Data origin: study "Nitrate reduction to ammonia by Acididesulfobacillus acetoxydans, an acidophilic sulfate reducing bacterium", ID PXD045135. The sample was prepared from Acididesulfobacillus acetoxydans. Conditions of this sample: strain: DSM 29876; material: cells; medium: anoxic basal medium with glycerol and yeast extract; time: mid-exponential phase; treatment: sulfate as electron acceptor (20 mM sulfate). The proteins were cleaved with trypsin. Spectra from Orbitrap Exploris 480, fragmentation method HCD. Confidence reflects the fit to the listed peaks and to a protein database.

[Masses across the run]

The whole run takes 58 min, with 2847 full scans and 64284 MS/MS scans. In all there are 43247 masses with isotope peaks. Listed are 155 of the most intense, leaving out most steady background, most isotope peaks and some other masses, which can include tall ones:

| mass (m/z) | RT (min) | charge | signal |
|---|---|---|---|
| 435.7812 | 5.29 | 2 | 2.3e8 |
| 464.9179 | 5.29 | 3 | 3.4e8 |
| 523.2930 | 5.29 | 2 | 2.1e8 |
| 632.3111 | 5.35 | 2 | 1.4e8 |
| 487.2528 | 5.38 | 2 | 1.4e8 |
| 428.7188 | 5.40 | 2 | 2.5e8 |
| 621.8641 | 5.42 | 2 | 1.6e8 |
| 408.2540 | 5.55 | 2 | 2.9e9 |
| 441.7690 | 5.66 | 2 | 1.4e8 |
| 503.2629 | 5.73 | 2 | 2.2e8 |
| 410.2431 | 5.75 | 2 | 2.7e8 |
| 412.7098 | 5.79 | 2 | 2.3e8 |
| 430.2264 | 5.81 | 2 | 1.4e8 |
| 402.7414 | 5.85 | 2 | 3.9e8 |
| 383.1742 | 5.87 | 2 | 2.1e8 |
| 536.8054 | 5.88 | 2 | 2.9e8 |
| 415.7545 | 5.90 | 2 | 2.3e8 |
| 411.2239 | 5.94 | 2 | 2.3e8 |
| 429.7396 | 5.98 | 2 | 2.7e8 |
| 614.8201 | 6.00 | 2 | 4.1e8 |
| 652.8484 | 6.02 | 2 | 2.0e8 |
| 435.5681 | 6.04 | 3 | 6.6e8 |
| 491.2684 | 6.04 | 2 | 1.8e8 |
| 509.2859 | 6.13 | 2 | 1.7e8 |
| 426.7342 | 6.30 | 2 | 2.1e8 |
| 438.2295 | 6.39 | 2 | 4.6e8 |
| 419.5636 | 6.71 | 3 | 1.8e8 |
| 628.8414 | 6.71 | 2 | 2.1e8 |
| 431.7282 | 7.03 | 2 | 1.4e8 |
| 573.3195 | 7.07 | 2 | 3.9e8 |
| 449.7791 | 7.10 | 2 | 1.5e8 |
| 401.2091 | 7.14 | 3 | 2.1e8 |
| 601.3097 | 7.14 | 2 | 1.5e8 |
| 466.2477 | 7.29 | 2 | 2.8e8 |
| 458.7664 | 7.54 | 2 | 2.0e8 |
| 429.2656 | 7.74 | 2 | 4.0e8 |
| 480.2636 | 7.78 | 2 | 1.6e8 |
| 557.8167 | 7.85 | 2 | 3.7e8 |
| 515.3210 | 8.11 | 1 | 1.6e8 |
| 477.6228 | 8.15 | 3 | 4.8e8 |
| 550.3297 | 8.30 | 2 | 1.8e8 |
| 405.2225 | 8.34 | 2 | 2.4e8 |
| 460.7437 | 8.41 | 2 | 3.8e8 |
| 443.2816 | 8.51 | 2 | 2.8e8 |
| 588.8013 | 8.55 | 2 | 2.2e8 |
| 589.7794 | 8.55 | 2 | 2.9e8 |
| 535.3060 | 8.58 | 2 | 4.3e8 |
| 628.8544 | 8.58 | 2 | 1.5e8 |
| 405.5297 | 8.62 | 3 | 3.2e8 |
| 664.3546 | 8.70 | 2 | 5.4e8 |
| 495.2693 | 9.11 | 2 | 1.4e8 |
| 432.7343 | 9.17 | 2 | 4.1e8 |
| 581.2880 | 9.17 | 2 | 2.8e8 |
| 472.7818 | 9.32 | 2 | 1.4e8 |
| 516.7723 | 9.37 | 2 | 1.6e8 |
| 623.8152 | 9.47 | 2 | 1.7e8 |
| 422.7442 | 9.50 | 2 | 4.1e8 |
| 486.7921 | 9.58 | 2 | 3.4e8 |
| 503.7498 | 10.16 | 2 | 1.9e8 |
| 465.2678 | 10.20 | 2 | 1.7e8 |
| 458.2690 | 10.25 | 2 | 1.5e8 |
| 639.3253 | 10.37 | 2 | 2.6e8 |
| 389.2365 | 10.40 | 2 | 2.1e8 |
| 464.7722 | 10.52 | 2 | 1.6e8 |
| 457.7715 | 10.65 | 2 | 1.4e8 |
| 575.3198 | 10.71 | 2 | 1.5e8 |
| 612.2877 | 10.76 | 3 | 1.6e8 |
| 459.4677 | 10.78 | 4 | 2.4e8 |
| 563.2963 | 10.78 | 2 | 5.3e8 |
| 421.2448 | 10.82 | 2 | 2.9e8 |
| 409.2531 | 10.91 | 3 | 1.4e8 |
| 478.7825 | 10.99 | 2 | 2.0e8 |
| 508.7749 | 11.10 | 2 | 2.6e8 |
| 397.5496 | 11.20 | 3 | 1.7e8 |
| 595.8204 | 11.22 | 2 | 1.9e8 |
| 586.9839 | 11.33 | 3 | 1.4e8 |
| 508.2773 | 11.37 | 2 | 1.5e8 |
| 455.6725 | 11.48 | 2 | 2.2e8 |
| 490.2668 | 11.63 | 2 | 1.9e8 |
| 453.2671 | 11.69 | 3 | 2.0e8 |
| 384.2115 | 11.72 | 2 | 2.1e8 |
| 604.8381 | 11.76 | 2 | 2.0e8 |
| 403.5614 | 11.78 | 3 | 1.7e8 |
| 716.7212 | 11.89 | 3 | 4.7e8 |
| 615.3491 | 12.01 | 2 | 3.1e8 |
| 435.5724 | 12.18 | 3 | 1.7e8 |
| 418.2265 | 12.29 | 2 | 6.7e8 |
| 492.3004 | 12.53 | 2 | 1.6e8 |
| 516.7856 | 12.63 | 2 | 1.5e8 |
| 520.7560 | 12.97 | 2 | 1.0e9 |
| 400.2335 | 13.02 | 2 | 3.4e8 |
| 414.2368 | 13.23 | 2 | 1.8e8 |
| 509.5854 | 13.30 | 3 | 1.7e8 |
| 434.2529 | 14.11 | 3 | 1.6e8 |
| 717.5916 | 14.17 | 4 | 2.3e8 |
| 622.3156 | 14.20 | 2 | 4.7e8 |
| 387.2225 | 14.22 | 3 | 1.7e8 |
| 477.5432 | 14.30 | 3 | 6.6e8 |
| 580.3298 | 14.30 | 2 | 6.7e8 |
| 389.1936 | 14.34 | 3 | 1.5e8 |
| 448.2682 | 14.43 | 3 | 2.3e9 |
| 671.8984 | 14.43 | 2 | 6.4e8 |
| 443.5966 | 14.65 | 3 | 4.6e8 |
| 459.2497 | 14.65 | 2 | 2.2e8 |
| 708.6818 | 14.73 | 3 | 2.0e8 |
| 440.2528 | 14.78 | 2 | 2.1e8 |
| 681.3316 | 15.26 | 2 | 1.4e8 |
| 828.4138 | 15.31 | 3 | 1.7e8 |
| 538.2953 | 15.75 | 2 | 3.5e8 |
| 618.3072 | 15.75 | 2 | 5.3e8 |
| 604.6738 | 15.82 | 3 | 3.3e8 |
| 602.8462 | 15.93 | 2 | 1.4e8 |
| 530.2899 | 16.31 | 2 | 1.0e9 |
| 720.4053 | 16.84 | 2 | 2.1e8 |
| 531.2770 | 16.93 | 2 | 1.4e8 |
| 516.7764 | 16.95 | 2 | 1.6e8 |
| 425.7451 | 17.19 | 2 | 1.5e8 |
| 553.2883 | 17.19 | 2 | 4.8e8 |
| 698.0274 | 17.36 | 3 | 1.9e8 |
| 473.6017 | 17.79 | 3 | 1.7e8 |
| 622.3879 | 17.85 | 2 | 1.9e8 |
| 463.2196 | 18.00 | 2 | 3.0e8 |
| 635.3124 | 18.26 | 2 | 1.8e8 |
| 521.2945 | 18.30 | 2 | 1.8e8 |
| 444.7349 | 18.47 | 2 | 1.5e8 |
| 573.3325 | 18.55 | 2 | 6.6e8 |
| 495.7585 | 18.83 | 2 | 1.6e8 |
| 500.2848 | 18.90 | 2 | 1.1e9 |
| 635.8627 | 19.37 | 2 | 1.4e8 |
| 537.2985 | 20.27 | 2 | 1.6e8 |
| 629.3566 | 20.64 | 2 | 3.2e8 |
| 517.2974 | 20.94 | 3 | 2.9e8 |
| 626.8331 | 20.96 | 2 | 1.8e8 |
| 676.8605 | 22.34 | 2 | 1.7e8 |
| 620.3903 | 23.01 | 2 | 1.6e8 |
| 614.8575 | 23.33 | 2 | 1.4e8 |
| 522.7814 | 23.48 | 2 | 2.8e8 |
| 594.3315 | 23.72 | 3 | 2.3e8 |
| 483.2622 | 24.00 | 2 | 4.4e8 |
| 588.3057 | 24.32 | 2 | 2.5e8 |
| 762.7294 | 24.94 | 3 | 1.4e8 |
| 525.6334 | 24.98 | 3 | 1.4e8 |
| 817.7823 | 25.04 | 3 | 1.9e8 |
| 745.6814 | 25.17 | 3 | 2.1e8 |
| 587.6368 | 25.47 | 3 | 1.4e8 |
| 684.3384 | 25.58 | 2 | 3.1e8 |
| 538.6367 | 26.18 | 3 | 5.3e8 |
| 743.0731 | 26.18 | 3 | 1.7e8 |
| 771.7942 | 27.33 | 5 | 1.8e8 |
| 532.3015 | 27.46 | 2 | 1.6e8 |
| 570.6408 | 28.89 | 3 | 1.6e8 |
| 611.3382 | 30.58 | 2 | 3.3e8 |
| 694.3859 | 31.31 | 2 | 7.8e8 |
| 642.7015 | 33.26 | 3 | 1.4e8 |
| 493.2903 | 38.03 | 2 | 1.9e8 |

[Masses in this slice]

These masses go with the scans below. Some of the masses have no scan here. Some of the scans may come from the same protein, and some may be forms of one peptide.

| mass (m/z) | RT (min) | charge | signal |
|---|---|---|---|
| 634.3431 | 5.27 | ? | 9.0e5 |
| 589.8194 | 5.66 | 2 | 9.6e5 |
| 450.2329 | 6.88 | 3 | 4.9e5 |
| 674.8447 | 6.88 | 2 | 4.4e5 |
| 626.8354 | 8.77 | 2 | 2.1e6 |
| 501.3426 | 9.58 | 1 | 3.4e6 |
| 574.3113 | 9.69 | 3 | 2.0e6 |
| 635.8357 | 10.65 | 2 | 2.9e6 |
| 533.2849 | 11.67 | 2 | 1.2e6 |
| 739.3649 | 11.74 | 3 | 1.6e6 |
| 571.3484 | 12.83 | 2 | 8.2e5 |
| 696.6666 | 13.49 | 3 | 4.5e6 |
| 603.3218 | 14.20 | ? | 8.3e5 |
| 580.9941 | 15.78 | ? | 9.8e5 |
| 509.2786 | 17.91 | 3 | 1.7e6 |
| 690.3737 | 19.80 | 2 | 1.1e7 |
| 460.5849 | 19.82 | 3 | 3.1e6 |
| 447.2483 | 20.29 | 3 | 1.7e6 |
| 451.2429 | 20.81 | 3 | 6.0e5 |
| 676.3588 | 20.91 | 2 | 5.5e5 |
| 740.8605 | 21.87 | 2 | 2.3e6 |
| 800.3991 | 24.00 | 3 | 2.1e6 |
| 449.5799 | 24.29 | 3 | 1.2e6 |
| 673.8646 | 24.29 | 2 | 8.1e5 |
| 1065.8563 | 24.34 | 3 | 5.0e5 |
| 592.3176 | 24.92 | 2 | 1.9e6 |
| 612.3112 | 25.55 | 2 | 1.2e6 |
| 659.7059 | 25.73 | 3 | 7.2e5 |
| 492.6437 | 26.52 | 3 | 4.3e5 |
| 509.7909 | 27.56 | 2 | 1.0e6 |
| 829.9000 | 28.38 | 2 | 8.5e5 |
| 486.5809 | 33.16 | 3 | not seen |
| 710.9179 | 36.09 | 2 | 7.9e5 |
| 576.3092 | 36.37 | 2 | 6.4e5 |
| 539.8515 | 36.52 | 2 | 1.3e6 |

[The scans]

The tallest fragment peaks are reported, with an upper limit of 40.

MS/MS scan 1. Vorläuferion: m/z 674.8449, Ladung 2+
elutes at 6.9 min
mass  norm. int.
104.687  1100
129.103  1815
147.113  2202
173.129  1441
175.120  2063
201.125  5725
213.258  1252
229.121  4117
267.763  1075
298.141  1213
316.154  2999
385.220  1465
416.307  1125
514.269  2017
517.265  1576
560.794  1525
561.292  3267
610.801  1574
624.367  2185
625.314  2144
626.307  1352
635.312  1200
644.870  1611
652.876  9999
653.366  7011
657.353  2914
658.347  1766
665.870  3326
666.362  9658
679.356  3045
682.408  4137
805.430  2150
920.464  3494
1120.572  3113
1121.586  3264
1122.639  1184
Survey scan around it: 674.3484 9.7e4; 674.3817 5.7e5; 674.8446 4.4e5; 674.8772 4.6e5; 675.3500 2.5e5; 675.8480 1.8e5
Ions assigned: 129.10 (y1-H2O); 147.11 (y1); 201.13 (a2); 229.12 (b2); 298.14 (b3-H2O); 316.15 (b3); 385.22 (y3); 514.27 (y4); 517.27 (y8^2); 560.79 (y9^2); 625.31 (y10^2); 805.43 (y6); 920.46 (y7); 1120.57 (y9)
Candidates:
- VESIDYKETHK - 99%

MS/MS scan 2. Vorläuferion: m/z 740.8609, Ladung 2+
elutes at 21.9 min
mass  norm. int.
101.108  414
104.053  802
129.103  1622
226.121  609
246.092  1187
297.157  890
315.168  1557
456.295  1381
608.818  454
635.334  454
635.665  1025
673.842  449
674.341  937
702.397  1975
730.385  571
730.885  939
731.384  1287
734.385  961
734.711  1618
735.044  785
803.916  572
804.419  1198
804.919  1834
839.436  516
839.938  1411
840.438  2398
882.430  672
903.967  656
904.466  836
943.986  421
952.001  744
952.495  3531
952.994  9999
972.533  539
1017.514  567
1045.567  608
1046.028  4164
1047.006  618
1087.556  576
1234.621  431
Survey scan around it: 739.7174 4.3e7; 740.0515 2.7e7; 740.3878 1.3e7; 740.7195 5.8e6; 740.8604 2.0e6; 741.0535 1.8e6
Ions assigned: 101.11 (imm K); 104.05 (imm M); 129.10 (y1-H2O); 246.09 (b2); 608.82 (y11-H2O^2); 702.40 (y6); 972.53 (y9); 1087.56 (y10); 1234.62 (y11)
Candidates:
- MNFDGNVPKGWSK via the M+1 peak - 85%

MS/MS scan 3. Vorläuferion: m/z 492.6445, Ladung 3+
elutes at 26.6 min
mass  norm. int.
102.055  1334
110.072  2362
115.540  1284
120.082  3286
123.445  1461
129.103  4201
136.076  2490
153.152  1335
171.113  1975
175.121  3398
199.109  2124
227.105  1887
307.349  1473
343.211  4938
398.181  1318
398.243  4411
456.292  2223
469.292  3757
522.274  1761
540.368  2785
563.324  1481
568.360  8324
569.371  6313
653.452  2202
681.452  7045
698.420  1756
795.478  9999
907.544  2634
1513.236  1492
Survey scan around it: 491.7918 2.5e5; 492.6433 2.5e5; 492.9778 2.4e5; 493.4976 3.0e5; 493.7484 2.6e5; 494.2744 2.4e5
Ions assigned: 102.06 (imm E); 175.12 (y1); 199.11 (internal PE-CO); 227.11 (internal PE); 343.21 (y3); 398.24 (y7^2); 456.29 (y4); 469.29 (b4); 540.37 (a5); 568.36 (b5); 653.45 (a6); 681.45 (b6); 698.42 (y6); 795.48 (y7); 907.54 (b8)
Candidates:
- LRAQVLPELIPAR - 99%

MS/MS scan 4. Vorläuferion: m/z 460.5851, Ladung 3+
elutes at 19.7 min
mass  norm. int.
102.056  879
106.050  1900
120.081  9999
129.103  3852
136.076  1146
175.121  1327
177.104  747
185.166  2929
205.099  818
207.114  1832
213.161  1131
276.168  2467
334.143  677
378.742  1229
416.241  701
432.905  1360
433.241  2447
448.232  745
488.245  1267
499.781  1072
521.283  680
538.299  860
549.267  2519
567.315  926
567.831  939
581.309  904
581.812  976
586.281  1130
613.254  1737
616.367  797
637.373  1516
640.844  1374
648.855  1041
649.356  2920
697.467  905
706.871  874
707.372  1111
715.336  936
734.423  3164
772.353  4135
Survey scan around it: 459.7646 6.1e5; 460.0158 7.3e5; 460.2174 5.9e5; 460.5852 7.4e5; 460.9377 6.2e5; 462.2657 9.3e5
Ions assigned: 102.06 (imm E); 106.05 (y1); 120.08 (imm F); 136.08 (imm Y); 207.11 (a2); 416.24 (y7^2); 499.78 (b9^2); 538.30 (y4); 549.27 (b5); 581.31 (b10^2); 581.81 (b10^2 isotope); 637.37 (y5); 734.42 (y6)
Candidates:
- SFKGEPPVRYLS - 99%

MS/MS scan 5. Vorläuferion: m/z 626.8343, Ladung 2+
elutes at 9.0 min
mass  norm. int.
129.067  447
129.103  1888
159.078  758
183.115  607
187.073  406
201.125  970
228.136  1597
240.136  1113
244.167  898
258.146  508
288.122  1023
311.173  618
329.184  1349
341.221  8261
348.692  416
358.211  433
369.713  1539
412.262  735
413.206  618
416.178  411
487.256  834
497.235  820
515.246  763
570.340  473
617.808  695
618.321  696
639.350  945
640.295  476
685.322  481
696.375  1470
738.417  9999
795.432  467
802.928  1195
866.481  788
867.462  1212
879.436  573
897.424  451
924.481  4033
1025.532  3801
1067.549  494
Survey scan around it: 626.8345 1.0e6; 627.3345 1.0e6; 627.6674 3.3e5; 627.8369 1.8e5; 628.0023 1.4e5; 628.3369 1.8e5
Ions assigned: 129.07 (b2); 129.10 (y1-H2O); 159.08 (internal TG); 183.12 (internal VT-H2O); 187.07 (internal GE); 201.13 (internal VT); 228.14 (b3); 240.14 (internal AAP); 244.17 (y2); 258.15 (internal GVT); 288.12 (internal TGE); 311.17 (b4-H2O); 329.18 (b4); 341.22 (y3); 369.71 (y8^2); 412.26 (y4); 487.26 (a6); 497.24 (b6-H2O); 515.25 (b6); 618.32 (precursor-NH3^2); 738.42 (y8); 867.46 (y9); 924.48 (y10); 1025.53 (y11)
Candidates:
- AGVTGEPASAAPPK - 99%

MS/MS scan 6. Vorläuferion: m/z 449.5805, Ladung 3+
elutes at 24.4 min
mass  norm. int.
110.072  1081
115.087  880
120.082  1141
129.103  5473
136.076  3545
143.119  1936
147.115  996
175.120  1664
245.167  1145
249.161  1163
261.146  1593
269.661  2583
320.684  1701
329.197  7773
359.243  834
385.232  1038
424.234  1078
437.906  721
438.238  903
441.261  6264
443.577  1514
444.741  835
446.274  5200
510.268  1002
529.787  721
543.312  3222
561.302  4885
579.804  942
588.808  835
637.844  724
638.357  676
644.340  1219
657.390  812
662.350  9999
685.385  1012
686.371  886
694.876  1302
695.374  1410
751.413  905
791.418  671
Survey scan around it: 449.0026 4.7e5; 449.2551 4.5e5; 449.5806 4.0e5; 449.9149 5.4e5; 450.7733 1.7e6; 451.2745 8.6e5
Ions assigned: 120.08 (imm F); 143.12 (a2); 175.12 (y1); 261.15 (b5-NH3^2); 269.66 (b5^2); 359.24 (y3); 424.23 (b4-NH3); 441.26 (b4); 443.58 (precursor-H2O^3); 444.74 (y8-H2O^2); 446.27 (y4); 561.30 (y5); 579.80 (y10-H2O^2); 588.81 (y10^2); 644.34 (y6-H2O); 657.39 (a6); 662.35 (y6); 685.39 (b6); 791.42 (y7-H2O)
Candidates:
- GIRNPFTDSLAR - 99%

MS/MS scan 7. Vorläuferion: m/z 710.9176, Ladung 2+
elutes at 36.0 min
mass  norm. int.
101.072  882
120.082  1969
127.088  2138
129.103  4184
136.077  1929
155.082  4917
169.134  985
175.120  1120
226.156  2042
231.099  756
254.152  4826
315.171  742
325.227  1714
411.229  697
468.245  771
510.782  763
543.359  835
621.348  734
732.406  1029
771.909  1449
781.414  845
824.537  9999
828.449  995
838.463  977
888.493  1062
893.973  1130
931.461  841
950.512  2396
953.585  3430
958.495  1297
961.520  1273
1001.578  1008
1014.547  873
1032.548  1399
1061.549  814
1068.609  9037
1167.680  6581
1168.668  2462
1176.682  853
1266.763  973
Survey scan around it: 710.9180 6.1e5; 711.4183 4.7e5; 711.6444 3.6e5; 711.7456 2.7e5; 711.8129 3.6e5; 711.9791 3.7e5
Ions assigned: 127.09 (a2); 155.08 (b2); 175.12 (y1); 226.16 (a3); 254.15 (b3); 411.23 (internal PVVD); 468.25 (b5); 543.36 (y5); 824.54 (y8); 953.59 (y9); 1068.61 (y10); 1167.68 (y11); 1266.76 (y12)
Candidates:
- GPVVDEPALLAALR - 99%
Probably mixed in: KFAVSNLQLVAGTAPEIFAR, 3+, precursor 711.41. Ions: 732.41 (y6); 888.49 (b8); 961.52 (y9); 1001.58 (b9); 1032.55 (y10)

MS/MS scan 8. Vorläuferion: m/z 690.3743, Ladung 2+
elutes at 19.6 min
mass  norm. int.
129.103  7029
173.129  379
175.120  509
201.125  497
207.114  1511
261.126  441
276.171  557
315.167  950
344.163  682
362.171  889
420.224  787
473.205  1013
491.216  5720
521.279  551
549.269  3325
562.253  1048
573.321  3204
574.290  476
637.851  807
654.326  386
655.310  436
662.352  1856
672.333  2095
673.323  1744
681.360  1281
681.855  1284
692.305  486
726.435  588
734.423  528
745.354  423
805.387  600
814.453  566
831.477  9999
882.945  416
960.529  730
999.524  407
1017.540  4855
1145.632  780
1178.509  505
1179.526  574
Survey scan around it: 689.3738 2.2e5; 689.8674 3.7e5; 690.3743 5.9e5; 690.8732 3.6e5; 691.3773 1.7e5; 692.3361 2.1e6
Ions assigned: 201.13 (y2-H2O); 207.11 (a2); 276.17 (internal FK); 315.17 (internal KGE); 420.22 (b4); 521.28 (y4-NH3); 549.27 (b5); 573.32 (y10^2); 637.85 (b11^2); 681.86 (precursor-NH3^2); 726.44 (internal PPVRYL); 734.42 (y6); 814.45 (y7-NH3); 831.48 (y7); 999.52 (y9-H2O); 1017.54 (y9); 1145.63 (y10)
Candidates:
- SFKGEPPVRYLS - 99%

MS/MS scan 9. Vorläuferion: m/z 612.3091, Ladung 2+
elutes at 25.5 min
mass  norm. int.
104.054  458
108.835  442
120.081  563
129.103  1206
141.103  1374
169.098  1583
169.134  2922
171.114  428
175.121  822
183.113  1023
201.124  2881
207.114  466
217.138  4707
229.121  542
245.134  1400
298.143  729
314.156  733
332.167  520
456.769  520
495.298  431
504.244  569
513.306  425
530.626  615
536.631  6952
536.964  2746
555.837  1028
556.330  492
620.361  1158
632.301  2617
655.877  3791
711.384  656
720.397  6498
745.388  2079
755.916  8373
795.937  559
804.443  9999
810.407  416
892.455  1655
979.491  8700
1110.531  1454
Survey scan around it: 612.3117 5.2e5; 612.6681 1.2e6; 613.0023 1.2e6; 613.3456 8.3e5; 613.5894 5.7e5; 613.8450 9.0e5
Ions assigned: 104.05 (imm M); 120.08 (imm F); 175.12 (y1); 217.14 (a2); 245.13 (b2); 314.16 (b3-H2O); 332.17 (b3); 504.24 (y4); 632.30 (y5); 745.39 (y6); 892.46 (y7); 979.49 (y8); 1110.53 (y9)
Candidates:
- IMSFIQEEAR - 99%

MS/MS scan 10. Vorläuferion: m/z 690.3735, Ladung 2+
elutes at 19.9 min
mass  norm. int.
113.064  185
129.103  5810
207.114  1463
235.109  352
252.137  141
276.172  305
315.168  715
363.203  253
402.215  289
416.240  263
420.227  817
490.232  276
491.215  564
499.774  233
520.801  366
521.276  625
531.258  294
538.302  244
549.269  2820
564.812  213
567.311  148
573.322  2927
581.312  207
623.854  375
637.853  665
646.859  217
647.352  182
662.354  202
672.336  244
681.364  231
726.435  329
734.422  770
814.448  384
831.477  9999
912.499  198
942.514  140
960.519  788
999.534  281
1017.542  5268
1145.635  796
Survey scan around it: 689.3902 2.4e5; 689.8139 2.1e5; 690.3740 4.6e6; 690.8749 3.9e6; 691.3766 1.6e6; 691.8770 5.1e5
The same neutral mass as scan 4, in a different charge state and at about the same time. Recurring here: scan 4's b5, b9^2, b10^2, y4, y6 and y7^2.
Ions assigned: 207.11 (a2); 235.11 (b2); 276.17 (internal FK); 315.17 (internal KGE); 363.20 (b3); 402.22 (b4-H2O); 416.24 (y7^2); 420.23 (b4); 499.77 (b9^2); 521.28 (y4-NH3); 531.26 (b5-H2O); 538.30 (y4); 549.27 (b5); 564.81 (y10-NH3^2); 573.32 (y10^2); 581.31 (b10^2); 637.85 (b11^2); 646.86 (y11^2); 681.36 (precursor-H2O^2); 726.44 (internal PPVRYL); 734.42 (y6); 814.45 (y7-NH3); 831.48 (y7); 942.51 (y8-H2O); 960.52 (y8); 999.53 (y9-H2O); 1017.54 (y9); 1145.64 (y10)
Candidates:
- SFKGEPPVRYLS - 99%

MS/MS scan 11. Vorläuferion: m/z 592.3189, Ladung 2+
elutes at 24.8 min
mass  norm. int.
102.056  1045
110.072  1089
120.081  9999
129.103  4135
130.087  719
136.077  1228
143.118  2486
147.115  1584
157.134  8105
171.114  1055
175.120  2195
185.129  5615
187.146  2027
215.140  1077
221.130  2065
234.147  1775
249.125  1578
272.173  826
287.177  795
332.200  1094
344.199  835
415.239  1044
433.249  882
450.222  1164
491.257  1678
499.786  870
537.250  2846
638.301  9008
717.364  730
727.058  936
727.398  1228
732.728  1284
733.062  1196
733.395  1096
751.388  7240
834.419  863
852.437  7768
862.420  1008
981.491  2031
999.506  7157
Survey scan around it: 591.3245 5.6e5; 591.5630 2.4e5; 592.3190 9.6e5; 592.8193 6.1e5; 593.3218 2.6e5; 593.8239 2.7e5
Ions assigned: 102.06 (imm E); 120.08 (imm F); 129.10 (y1-H2O); 130.09 (y1-NH3); 147.12 (y1); 157.13 (a2); 185.13 (b2); 187.15 (internal TL-CO); 215.14 (internal TL); 221.13 (internal FT-CO); 234.15 (y2); 249.13 (internal FT); 332.20 (b3); 415.24 (b4-H2O); 433.25 (b4); 450.22 (y4); 491.26 (y9-H2O^2); 537.25 (y5); 638.30 (y6); 751.39 (y7); 834.42 (y8-H2O); 852.44 (y8); 981.49 (y9-H2O); 999.51 (y9)
Candidates:
- ALFTLTSSESK - 99%

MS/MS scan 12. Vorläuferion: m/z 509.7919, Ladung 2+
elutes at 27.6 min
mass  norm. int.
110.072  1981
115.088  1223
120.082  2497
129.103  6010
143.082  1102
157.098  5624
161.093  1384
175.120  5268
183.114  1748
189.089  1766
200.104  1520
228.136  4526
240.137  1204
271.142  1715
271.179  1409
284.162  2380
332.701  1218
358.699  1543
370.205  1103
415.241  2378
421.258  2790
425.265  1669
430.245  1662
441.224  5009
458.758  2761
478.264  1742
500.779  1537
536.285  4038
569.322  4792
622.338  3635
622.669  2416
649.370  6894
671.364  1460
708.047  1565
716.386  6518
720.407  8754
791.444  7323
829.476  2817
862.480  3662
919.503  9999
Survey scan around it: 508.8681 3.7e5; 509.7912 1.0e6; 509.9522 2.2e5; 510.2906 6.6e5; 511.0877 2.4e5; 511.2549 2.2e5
Ions assigned: 115.09 (internal AA-CO); 120.08 (imm F); 129.10 (a2); 143.08 (internal AA); 157.10 (b2); 175.12 (y1); 200.10 (internal GAA); 228.14 (b3); 271.14 (internal GAAA); 421.26 (y3); 536.29 (y4); 649.37 (y5); 720.41 (y6); 791.44 (y7); 862.48 (y8); 919.50 (y9)
Candidates:
- VGAAALDVFR - 99%

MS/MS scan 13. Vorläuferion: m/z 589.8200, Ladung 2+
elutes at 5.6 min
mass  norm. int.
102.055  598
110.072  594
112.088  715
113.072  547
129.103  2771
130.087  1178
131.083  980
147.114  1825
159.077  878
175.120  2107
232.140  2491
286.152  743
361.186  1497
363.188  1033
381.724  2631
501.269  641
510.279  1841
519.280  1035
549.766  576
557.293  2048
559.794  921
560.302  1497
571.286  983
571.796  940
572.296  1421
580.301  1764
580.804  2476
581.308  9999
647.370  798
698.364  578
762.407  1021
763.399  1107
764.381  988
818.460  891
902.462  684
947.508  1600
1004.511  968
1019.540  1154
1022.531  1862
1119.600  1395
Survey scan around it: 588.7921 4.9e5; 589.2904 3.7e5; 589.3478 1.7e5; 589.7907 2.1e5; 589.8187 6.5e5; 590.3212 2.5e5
Ions assigned: 102.06 (imm E); 112.09 (imm R-NH3); 175.12 (y1); 232.14 (y2); 361.19 (y3); 580.80 (precursor-H2O^2); 581.31 (precursor-NH3^2); 818.46 (b6); 947.51 (b7); 1004.51 (b8); 1022.53 (y8)
Candidates:
- RYLKQEEGR - 95%

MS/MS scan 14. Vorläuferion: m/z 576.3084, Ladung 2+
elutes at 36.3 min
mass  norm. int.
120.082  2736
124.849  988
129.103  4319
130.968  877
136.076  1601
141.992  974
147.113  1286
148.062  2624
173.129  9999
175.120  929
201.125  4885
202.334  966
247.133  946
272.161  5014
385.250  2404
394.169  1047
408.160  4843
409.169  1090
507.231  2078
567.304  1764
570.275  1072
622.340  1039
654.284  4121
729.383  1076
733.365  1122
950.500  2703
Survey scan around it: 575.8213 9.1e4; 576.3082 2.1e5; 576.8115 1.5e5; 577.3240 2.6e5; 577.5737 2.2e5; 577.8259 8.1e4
Ions assigned: 136.08 (imm Y); 148.06 (y1); 173.13 (a2); 201.13 (b2); 247.13 (y2); 272.16 (b3); 385.25 (b4); 394.17 (y3); 408.16 (internal PYM(+15.99)); 507.23 (internal PYM(+15.99)V); 567.30 (precursor-H2O^2); 654.28 (y5)
Candidates:
- SIALLPYM(+15.99)VE - 99%

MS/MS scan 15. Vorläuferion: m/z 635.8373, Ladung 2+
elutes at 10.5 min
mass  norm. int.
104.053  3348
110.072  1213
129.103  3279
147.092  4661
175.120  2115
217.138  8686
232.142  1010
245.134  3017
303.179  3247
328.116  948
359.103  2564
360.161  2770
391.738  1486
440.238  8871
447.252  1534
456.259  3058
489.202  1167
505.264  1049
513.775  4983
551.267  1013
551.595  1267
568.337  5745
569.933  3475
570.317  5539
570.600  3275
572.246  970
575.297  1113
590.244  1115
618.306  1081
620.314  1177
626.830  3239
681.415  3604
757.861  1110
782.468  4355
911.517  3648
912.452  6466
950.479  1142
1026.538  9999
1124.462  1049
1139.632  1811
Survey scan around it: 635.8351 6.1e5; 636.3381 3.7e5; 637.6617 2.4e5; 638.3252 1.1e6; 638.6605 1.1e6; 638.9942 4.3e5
Ions assigned: 104.05 (imm M); 110.07 (imm H); 175.12 (y1); 217.14 (a2); 232.14 (y2); 245.13 (b2); 303.18 (y3); 360.16 (b3); 391.74 (y7^2); 440.24 (y4); 447.25 (y8-H2O^2); 456.26 (y8^2); 489.20 (b4); 505.26 (y9-NH3^2); 513.78 (y9^2); 568.34 (y5); 570.32 (y10^2); 572.25 (b5-H2O); 590.24 (b5); 626.83 (precursor-H2O^2); 681.42 (y6); 782.47 (y7); 911.52 (y8); 950.48 (b8-H2O); 1026.54 (y9); 1139.63 (y10)
Candidates:
- MLDETLKHAGR - 99%

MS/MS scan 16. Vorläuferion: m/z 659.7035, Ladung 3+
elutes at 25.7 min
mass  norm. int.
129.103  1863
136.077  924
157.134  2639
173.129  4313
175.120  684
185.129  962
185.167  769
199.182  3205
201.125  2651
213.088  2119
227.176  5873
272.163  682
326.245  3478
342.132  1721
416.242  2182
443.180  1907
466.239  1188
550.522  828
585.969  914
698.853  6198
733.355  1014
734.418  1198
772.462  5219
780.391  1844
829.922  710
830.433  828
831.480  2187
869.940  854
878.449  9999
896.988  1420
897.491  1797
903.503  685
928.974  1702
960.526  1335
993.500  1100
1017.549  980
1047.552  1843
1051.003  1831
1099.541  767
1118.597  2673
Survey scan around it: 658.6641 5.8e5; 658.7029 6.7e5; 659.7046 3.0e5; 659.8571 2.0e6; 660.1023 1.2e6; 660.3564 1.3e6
Against scan 8, this peptide measures about 597.35 Da heavier. The peaks in common include that scan's y6, y7 and y9.
Ions assigned: 136.08 (imm Y); 157.13 (a2); 185.13 (b2); 201.13 (y2-H2O); 416.24 (y7^2); 734.42 (y6); 831.48 (y7); 896.99 (y16^2); 897.49 (y16^2 isotope); 960.53 (y8); 1017.55 (y9)
Candidates:
- ALGDIKSFKGEPPVRYLS - 90%

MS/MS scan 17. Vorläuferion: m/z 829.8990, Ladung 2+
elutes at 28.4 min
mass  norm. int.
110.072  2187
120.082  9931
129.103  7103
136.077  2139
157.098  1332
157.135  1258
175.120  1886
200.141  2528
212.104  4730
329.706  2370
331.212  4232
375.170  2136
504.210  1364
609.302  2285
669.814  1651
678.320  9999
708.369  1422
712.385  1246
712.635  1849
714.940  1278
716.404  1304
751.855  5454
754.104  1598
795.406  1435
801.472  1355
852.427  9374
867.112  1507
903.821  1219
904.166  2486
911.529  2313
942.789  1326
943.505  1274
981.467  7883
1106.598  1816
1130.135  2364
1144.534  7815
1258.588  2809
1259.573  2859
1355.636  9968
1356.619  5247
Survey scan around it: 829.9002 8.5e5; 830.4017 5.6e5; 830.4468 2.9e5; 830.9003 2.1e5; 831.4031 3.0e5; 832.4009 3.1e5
Ions assigned: 120.08 (imm F); 129.10 (a2); 136.08 (imm Y); 157.10 (b2); 175.12 (y1); 212.10 (internal PN); 331.21 (y3); 375.17 (internal PNY); 504.21 (internal PNYE); 609.30 (y5); 669.81 (y12-NH3^2); 678.32 (b6); 708.37 (y6); 751.86 (y13^2); 795.41 (y7); 852.43 (y8); 981.47 (y9); 1144.53 (y10); 1258.59 (y11); 1355.64 (y12)
Candidates:
- GVFPNYEGSVYDGVR - 99%

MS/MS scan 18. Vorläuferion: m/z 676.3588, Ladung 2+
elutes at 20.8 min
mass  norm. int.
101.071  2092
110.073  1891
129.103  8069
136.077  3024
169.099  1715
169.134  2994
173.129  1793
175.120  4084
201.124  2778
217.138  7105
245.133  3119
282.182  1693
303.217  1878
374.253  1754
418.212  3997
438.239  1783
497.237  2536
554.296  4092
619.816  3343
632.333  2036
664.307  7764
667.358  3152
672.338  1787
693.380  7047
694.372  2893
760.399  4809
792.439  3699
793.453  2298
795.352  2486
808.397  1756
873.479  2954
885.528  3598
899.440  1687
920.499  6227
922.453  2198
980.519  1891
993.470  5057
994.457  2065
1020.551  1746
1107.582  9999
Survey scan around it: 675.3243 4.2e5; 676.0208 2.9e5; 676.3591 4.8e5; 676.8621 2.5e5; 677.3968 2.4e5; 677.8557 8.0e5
Against scan 9, the neutral mass is about 128.10 Da heavier. Recurring here: that scan's b2. Moved by the same mass: that scan's y1 to 303.22 (y2 here), y4 to 632.33 (y5 here), y5 to 760.40 (y6 here), y6 to 873.48 (y7 here), y7 to 1020.55 (y8 here).
Ions assigned: 101.07 (imm Q); 129.10 (y1-H2O); 217.14 (a2); 245.13 (b2); 303.22 (y2); 374.25 (y3); 554.30 (y9^2); 619.82 (y10^2); 632.33 (y5); 667.36 (precursor-H2O^2); 760.40 (y6); 873.48 (y7); 1020.55 (y8); 1107.58 (y9)
Candidates:
- IMSFIQEEARK - 99%

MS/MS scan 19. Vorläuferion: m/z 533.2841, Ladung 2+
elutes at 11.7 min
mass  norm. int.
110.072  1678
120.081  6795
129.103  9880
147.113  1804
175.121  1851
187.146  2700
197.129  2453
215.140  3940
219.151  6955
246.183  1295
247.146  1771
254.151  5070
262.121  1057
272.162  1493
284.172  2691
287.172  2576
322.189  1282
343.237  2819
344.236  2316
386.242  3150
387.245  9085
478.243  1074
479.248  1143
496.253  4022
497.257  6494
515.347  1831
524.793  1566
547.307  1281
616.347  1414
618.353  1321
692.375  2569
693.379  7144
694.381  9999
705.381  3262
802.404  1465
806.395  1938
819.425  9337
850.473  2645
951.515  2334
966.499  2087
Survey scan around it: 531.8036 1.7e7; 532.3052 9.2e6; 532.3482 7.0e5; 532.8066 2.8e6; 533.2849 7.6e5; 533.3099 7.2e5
Ions assigned: 120.08 (imm F); 129.10 (y1-H2O); 147.11 (y1); 219.15 (a2); 246.18 (y2); 247.15 (b2); 547.31 (y5); 618.35 (y6); 705.38 (y7); 802.40 (y8-NH3); 819.43 (y8); 966.50 (y9)
Candidates:
- VFNSATEAVK - 99%

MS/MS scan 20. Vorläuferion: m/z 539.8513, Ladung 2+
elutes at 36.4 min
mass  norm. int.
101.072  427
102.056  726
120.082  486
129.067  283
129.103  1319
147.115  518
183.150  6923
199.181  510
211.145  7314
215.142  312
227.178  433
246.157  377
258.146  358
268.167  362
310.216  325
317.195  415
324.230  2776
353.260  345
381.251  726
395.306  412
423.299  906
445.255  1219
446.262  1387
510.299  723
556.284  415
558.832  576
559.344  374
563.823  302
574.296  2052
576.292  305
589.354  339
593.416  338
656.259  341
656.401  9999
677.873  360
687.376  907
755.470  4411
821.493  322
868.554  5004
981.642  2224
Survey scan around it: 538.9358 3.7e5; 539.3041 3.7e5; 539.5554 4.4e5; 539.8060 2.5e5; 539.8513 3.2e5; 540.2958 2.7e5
Ions assigned: 102.06 (imm E); 129.10 (y1-H2O); 147.12 (y1); 183.15 (a2); 199.18 (internal LI-CO); 211.15 (b2); 227.18 (internal LI); 258.15 (y2-H2O); 268.17 (internal PIG); 310.22 (internal IVP); 324.23 (b3); 381.25 (internal PIGL); 395.31 (a4); 423.30 (b4); 446.26 (y4); 510.30 (internal PIGLE); 559.34 (y5); 656.40 (y6); 755.47 (y7); 868.55 (y8); 981.64 (y9)
Candidates:
- PLIVPIGLEK - 99%

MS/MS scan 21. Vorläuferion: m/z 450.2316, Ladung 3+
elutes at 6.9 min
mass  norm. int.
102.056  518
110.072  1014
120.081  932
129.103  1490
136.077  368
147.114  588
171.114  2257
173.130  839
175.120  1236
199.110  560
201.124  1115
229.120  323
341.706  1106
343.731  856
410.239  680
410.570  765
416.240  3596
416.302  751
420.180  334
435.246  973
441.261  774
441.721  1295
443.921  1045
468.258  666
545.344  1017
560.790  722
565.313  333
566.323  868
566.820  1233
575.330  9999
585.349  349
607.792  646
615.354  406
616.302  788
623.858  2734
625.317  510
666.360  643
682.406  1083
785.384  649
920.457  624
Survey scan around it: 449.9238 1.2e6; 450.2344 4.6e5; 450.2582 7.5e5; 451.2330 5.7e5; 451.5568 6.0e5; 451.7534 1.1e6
Same neutral mass as scan 1, in a different charge state and at about the same time. Shared peaks include that scan's b2, y1, y7, y9^2 and y10^2.
Ions assigned: 102.06 (imm E); 110.07 (imm H); 129.10 (y1-H2O); 136.08 (imm Y); 147.11 (y1); 201.12 (a2); 229.12 (b2); 560.79 (y9^2); 616.30 (y10-H2O^2); 625.32 (y10^2); 920.46 (y7)
Candidates:
- VESIDYKETHK - 90%
Probably mixed in: TPPRVDHEKIR, 3+, precursor 449.92. Ions: 175.12 (y1); 199.11 (b2); 416.30 (y3); 545.34 (y4); 666.36 (b6); 682.41 (y5)

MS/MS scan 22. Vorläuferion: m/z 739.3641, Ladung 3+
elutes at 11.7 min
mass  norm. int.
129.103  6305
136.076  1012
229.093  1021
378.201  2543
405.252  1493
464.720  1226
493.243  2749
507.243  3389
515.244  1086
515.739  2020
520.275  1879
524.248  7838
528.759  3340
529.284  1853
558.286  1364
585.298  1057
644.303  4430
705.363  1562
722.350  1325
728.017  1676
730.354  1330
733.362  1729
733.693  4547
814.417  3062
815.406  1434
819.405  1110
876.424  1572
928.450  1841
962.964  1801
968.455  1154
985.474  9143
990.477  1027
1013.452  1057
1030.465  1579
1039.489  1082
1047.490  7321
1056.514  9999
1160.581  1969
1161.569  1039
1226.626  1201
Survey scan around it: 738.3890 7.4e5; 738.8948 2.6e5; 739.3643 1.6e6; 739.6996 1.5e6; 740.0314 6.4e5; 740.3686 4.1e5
Ions assigned: 129.10 (y1-H2O); 136.08 (imm Y); 229.09 (internal GNG); 378.20 (y4); 405.25 (b3); 493.24 (y10^2); 507.24 (y5); 515.24 (b10-H2O^2); 515.74 (b10-NH3^2); 520.28 (b4); 524.25 (b10^2); 528.76 (y11^2); 585.30 (y12^2); 644.30 (y6); 705.36 (b6); 730.35 (b15^2); 733.36 (precursor-H2O^3); 733.69 (precursor-NH3^3); 814.42 (y8); 819.41 (b7); 876.42 (b8); 928.45 (y9); 962.96 (y20^2); 968.46 (y10-NH3); 985.47 (y10); 990.48 (b9); 1030.47 (b10-NH3); 1039.49 (y11-NH3); 1047.49 (b10); 1056.51 (y11); 1160.58 (b11); 1226.63 (y13)
Candidates:
- KYIDNANGNGLAGNGLHESGSK - 99%

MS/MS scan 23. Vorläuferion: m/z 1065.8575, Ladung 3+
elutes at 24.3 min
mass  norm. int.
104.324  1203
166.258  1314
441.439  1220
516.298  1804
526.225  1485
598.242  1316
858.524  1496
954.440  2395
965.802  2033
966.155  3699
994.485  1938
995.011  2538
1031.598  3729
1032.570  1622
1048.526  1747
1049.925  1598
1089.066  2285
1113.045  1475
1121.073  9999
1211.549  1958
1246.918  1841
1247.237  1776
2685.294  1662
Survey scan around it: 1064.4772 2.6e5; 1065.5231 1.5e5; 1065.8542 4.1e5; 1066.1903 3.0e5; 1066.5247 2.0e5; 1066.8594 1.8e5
Ions assigned: 516.30 (y9^2); 526.23 (b6); 954.44 (b11); 994.49 (y19^2); 1031.60 (y9); 1089.07 (y22-CH4SO^2); 1121.07 (y22^2)
Candidates:
- GQDPAGNASGVPGVGGDDLNGVNDPSLKM(+15.99)VNVK via the M+1 peak - 55%

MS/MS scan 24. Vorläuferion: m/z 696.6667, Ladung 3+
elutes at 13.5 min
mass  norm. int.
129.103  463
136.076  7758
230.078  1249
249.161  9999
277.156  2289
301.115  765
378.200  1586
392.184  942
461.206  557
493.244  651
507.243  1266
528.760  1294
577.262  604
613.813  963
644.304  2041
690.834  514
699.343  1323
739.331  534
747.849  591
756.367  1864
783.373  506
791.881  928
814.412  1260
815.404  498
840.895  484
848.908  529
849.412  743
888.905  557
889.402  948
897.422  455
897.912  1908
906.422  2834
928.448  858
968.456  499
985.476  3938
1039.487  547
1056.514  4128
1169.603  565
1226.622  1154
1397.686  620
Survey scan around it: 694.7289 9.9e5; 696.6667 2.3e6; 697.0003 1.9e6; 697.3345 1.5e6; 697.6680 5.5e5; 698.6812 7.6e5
Compared with scan 22, the neutral mass is about 128.09 Da lighter. Recurring here: scan 22's y6, y8, y9, y10, y10^2, y11, y11^2 and y13. Moved by the same mass: scan 22's b3 to 277.16 (b2 here), b4 to 392.18 (b3 here), b6 to 577.26 (b5 here).
Ions assigned: 129.10 (y1-H2O); 136.08 (imm Y); 230.08 (internal DN); 249.16 (a2); 277.16 (b2); 301.12 (internal DNA); 378.20 (y4); 392.18 (b3); 493.24 (y10^2); 507.24 (y5); 528.76 (y11^2); 577.26 (b5); 613.81 (y13^2); 644.30 (y6); 690.83 (y15-NH3^2); 699.34 (y15^2); 747.85 (y16-NH3^2); 756.37 (y16^2); 783.37 (y17-NH3^2); 791.88 (y17^2); 814.41 (y8); 848.91 (y18^2); 849.41 (y18^2 isotope); 897.42 (y19-H2O^2); 897.91 (y19-NH3^2); 906.42 (y19^2); 928.45 (y9); 968.46 (y10-NH3); 985.48 (y10); 1039.49 (y11-NH3); 1056.51 (y11); 1169.60 (y12); 1226.62 (y13); 1397.69 (y15)
Candidates:
- YIDNANGNGLAGNGLHESGSK - 99%

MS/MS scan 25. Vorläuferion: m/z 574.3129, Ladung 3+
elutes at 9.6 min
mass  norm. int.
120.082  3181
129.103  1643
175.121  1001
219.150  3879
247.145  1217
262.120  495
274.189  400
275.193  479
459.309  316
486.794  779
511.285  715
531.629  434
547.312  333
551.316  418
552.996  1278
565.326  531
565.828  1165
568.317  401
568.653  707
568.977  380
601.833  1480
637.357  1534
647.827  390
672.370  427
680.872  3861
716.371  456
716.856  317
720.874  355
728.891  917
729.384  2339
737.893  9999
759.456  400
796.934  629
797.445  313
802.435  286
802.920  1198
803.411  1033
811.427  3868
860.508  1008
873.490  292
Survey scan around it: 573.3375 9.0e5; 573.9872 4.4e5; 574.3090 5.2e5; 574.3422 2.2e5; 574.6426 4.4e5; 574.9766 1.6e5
Ions assigned: 120.08 (imm F); 175.12 (y1); 219.15 (a2); 247.15 (b2); 262.12 (internal FN); 486.79 (y9^2); 551.32 (y10^2); 568.32 (precursor-H2O^3); 568.65 (precursor-H2O^3 isotope); 601.83 (y11^2); 637.36 (y12^2); 672.37 (y13-NH3^2); 680.87 (y13^2); 728.89 (y14-H2O^2); 729.38 (y14-NH3^2); 737.89 (y14^2); 802.44 (y15-H2O^2); 802.92 (y15-NH3^2); 811.43 (y15^2)
Candidates:
- VFNSATEAVKQGGTRR - 99%

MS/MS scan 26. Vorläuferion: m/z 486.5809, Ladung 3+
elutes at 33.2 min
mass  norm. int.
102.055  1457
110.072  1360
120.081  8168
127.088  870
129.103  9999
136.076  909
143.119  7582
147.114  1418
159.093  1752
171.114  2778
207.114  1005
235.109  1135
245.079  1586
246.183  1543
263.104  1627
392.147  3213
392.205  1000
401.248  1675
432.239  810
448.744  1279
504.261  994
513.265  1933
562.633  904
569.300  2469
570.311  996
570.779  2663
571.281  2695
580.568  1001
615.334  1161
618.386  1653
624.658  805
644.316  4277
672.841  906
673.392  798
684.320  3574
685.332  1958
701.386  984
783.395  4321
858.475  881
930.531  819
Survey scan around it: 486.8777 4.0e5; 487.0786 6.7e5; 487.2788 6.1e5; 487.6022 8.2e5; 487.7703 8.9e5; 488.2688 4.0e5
Ions assigned: 102.06 (imm E); 110.07 (imm H); 120.08 (imm F); 143.12 (a2); 159.09 (imm W); 171.11 (b2); 235.11 (internal FD-CO); 245.08 (internal DE); 263.10 (internal FD); 392.15 (internal FDE); 392.21 (y6^2); 432.24 (y3); 448.74 (y7^2); 504.26 (y8-H2O^2); 513.27 (y8^2); 569.30 (y4); 570.78 (y9^2); 571.28 (y9^2 isotope); 644.32 (y10^2); 684.32 (y5); 685.33 (y11-NH3^2); 783.40 (y6)
Candidates:
- AVFDEIVDHAWR - 99%

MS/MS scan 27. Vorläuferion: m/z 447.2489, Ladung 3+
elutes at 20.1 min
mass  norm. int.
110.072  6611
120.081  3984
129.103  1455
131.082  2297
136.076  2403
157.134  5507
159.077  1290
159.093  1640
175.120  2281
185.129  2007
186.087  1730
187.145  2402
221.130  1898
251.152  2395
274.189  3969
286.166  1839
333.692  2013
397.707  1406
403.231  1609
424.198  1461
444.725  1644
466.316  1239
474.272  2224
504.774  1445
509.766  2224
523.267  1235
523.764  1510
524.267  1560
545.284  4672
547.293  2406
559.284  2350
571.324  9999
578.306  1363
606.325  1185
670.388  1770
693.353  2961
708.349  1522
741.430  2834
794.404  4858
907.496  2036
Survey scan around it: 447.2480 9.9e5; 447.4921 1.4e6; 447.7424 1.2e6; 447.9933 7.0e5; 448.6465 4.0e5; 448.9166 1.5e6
Relative to scan 11, the neutral mass is about 156.10 Da heavier. Shared peaks include that scan's b2. Moved by the same mass: scan 11's y4 to 606.33 (y5 here), y5 to 693.35 (y6 here), y6 to 794.40 (y7 here), y7 to 907.50 (y8 here).
Ions assigned: 120.08 (imm F); 157.13 (a2); 175.12 (y1); 185.13 (b2); 397.71 (y7^2); 504.77 (y9^2); 578.31 (y10^2); 606.33 (y5); 693.35 (y6); 794.40 (y7); 907.50 (y8)
Candidates:
- ALFTLTSSESKR - 99%
Probably mixed in: GTLHWVSAGHAVPAEVR, 4+, precursor 447.49. Ions: 159.08 (b2); 274.19 (y2); 403.23 (y3); 474.27 (y4); 571.32 (y5); 670.39 (y6); 741.43 (y7)

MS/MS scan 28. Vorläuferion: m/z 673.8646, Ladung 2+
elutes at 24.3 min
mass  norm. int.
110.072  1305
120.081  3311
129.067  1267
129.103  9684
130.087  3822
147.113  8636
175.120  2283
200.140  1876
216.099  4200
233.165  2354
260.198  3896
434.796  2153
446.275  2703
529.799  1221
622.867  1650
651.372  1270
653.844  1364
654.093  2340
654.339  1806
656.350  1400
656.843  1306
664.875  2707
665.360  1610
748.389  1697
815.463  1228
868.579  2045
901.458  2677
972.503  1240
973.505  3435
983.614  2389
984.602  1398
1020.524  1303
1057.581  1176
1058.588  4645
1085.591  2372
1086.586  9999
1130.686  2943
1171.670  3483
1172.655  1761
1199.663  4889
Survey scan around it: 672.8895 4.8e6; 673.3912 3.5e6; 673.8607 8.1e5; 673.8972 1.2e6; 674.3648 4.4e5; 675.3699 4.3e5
Ions assigned: 120.08 (imm F); 175.12 (y1); 446.28 (y4); 665.36 (precursor-NH3^2); 901.46 (b8); 1020.52 (y9)
Candidates:
- GIRNPFTDSLAR - 90%

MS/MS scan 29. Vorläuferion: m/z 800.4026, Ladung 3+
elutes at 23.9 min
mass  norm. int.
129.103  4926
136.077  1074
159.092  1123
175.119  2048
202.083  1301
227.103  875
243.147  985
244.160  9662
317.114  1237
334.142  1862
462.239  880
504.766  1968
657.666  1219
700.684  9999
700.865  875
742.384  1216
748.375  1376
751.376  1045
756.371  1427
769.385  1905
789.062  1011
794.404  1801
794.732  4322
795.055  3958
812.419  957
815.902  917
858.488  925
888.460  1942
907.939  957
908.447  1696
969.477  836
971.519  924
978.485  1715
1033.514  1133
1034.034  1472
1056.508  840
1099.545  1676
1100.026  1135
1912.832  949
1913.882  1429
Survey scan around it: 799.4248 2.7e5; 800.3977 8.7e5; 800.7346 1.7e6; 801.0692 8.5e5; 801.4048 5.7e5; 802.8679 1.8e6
Ions assigned: 136.08 (imm Y); 175.12 (y1); 244.16 (y4^2); 504.77 (y9^2); 700.68 (y18^3); 748.38 (y6-NH3); 756.37 (y13^2); 888.46 (b8); 907.94 (y16^2); 908.45 (y16^2 isotope)
Candidates:
- LADERGVFPNYEGSVYDGVRR - 90%

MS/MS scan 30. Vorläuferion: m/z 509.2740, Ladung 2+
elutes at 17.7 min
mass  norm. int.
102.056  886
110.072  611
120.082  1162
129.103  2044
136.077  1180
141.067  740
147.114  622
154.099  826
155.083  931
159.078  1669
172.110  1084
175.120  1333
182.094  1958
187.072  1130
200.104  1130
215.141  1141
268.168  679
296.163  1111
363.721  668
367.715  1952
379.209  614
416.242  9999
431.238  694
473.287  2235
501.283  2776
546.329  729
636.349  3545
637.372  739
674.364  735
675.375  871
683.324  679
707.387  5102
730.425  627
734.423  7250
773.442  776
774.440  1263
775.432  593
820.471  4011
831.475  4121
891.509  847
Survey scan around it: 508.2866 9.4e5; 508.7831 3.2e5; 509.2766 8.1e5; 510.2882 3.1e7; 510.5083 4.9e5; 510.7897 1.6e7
Relative to scan 10, this peptide measures about 362.20 Da lighter. The peaks in common include that scan's y6, y7 and y7^2. Moved by the same mass: that scan's b5 to 187.07 (b2 here).
Ions assigned: 102.06 (imm E); 136.08 (imm Y); 159.08 (a2); 187.07 (b2); 367.72 (y6^2); 416.24 (y7^2); 636.35 (b6); 637.37 (y5); 734.42 (y6); 831.48 (y7)
Candidates:
- GEPPVRYLS - 95%

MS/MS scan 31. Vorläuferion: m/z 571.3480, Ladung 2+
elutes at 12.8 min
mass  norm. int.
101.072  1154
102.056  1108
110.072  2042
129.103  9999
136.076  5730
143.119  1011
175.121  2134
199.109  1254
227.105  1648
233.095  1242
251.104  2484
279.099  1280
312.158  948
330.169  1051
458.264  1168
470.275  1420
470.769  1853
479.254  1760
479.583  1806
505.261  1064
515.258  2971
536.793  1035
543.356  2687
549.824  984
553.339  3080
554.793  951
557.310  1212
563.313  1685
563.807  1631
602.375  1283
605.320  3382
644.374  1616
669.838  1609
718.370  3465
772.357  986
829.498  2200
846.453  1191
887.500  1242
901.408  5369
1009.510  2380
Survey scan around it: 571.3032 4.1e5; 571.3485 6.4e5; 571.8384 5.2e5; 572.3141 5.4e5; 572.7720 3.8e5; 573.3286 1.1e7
Ions assigned: nothing assigned
Candidates: no peptide assigned

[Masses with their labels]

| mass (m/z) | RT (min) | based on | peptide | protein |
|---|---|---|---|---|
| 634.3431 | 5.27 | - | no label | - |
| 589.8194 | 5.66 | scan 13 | RYLKQEEGR | Ribonucleoside-diphosphate reductase (A0A8S0VVS0) |
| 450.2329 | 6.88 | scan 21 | VESIDYKETHK | rpsR |
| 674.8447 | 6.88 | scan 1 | VESIDYKETHK | rpsR |
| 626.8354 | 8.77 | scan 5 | AGVTGEPASAAPPK | Ribonucleoside-diphosphate reductase (A0A8S0VVS0) |
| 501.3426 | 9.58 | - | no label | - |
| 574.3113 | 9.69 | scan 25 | VFNSATEAVKQGGTRR | Ribonucleoside-diphosphate reductase (A0A8S0VVS0) |
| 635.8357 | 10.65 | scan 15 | MLDETLKHAGR | 50S ribosomal protein L30e-like (A0A8S0Y1Z5) |
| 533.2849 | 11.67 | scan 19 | VFNSATEAVK | Ribonucleoside-diphosphate reductase (A0A8S0VVS0) |
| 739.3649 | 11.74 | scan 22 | KYIDNANGNGLAGNGLHESGSK | Ribonucleoside-diphosphate reductase (A0A8S0VVS0) |
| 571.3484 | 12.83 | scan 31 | no label | - |
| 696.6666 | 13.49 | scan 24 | YIDNANGNGLAGNGLHESGSK | Ribonucleoside-diphosphate reductase (A0A8S0VVS0) |
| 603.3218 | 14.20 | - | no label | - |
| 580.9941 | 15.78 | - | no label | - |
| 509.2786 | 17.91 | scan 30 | GEPPVRYLS | Uncharacterized protein (A0A8S0WPB7) |
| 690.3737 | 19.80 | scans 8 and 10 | SFKGEPPVRYLS | Uncharacterized protein (A0A8S0WPB7) |
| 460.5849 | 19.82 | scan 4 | SFKGEPPVRYLS | Uncharacterized protein (A0A8S0WPB7) |
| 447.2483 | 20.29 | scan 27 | ALFTLTSSESKR | Uncharacterized protein (A0A8S0WPB7) |
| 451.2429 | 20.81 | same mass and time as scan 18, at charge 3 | IMSFIQEEARK | Ribonucleoside-diphosphate reductase (A0A8S0VVS0) |
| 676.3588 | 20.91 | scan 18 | IMSFIQEEARK | Ribonucleoside-diphosphate reductase (A0A8S0VVS0) |
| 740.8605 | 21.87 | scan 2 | MNFDGNVPKGWSK via the M+1 peak | Ribonucleoside-diphosphate reductase (A0A8S0VVS0) |
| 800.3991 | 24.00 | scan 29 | LADERGVFPNYEGSVYDGVRR | Ribonucleoside-diphosphate reductase (A0A8S0VVS0) |
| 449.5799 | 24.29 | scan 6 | GIRNPFTDSLAR | Probable nitronate monooxygenase (A0A8S0Y437) |
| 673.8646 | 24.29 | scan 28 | GIRNPFTDSLAR | Probable nitronate monooxygenase (A0A8S0Y437) |
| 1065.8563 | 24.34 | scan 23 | GQDPAGNASGVPGVGGDDLNGVNDPSLKM(+15.99)VNVK via the M+1 peak (uncertain) | Ribonucleoside-diphosphate reductase (A0A8S0VVS0), if the peptide is right |
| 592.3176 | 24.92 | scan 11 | ALFTLTSSESK | Uncharacterized protein (A0A8S0WPB7) |
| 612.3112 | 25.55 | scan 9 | IMSFIQEEAR | Ribonucleoside-diphosphate reductase (A0A8S0VVS0) |
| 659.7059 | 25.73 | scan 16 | ALGDIKSFKGEPPVRYLS | Uncharacterized protein (A0A8S0WPB7) |
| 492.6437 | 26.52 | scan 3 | LRAQVLPELIPAR | tilS |
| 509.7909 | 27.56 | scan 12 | VGAAALDVFR | D-isomer specific 2-hydroxyacid dehydrogenase, NAD-binding domain conserved site (A0A8S0W476) |
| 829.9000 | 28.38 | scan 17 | GVFPNYEGSVYDGVR | Ribonucleoside-diphosphate reductase (A0A8S0VVS0) |
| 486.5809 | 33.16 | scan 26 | AVFDEIVDHAWR | Ribonucleoside-diphosphate reductase (A0A8S0VVS0) |
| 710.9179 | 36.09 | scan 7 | GPVVDEPALLAALR | D-isomer specific 2-hydroxyacid dehydrogenase, NAD-binding domain conserved site (A0A8S0W476) |
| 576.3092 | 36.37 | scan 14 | SIALLPYM(+15.99)VE | rpsR |
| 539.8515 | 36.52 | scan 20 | PLIVPIGLEK | Uncharacterized protein (A0A8S0WPB7) |

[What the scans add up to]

- Scans 1, 14 and 21: 2 peptides of Small ribosomal subunit protein bS18 (rpsR, A0A8S0W1R9). These scans cover residues 21-31 and 67-76 of its 76 residues.
- Scans 2, 5, 9, 13, 17, 18, 19, 22, 24, 25, 26 and 29: 12 peptides of Ribonucleoside-diphosphate reductase (DEACI_0682, A0A8S0VVS0). These scans cover residues 1-13, 27-35, 160-175, 243-254, 751-761, 766-786, 969-982 and 1096-1117 of its 1198 residues. Scan 23 may belong here too.
- Scans 4, 8, 10, 11, 16, 20, 27 and 30: 6 peptides of Uncharacterized protein (DEACI_2483, A0A8S0WPB7). These scans cover residues 3-14, 146-155 and 233-250 of its 250 residues.
- Scans 7 and 12: 2 peptides of D-isomer specific 2-hydroxyacid dehydrogenase, NAD-binding domain conserved site (DEACI_1960, A0A8S0W476). These scans cover residues 226-239 and 243-252 of its 312 residues.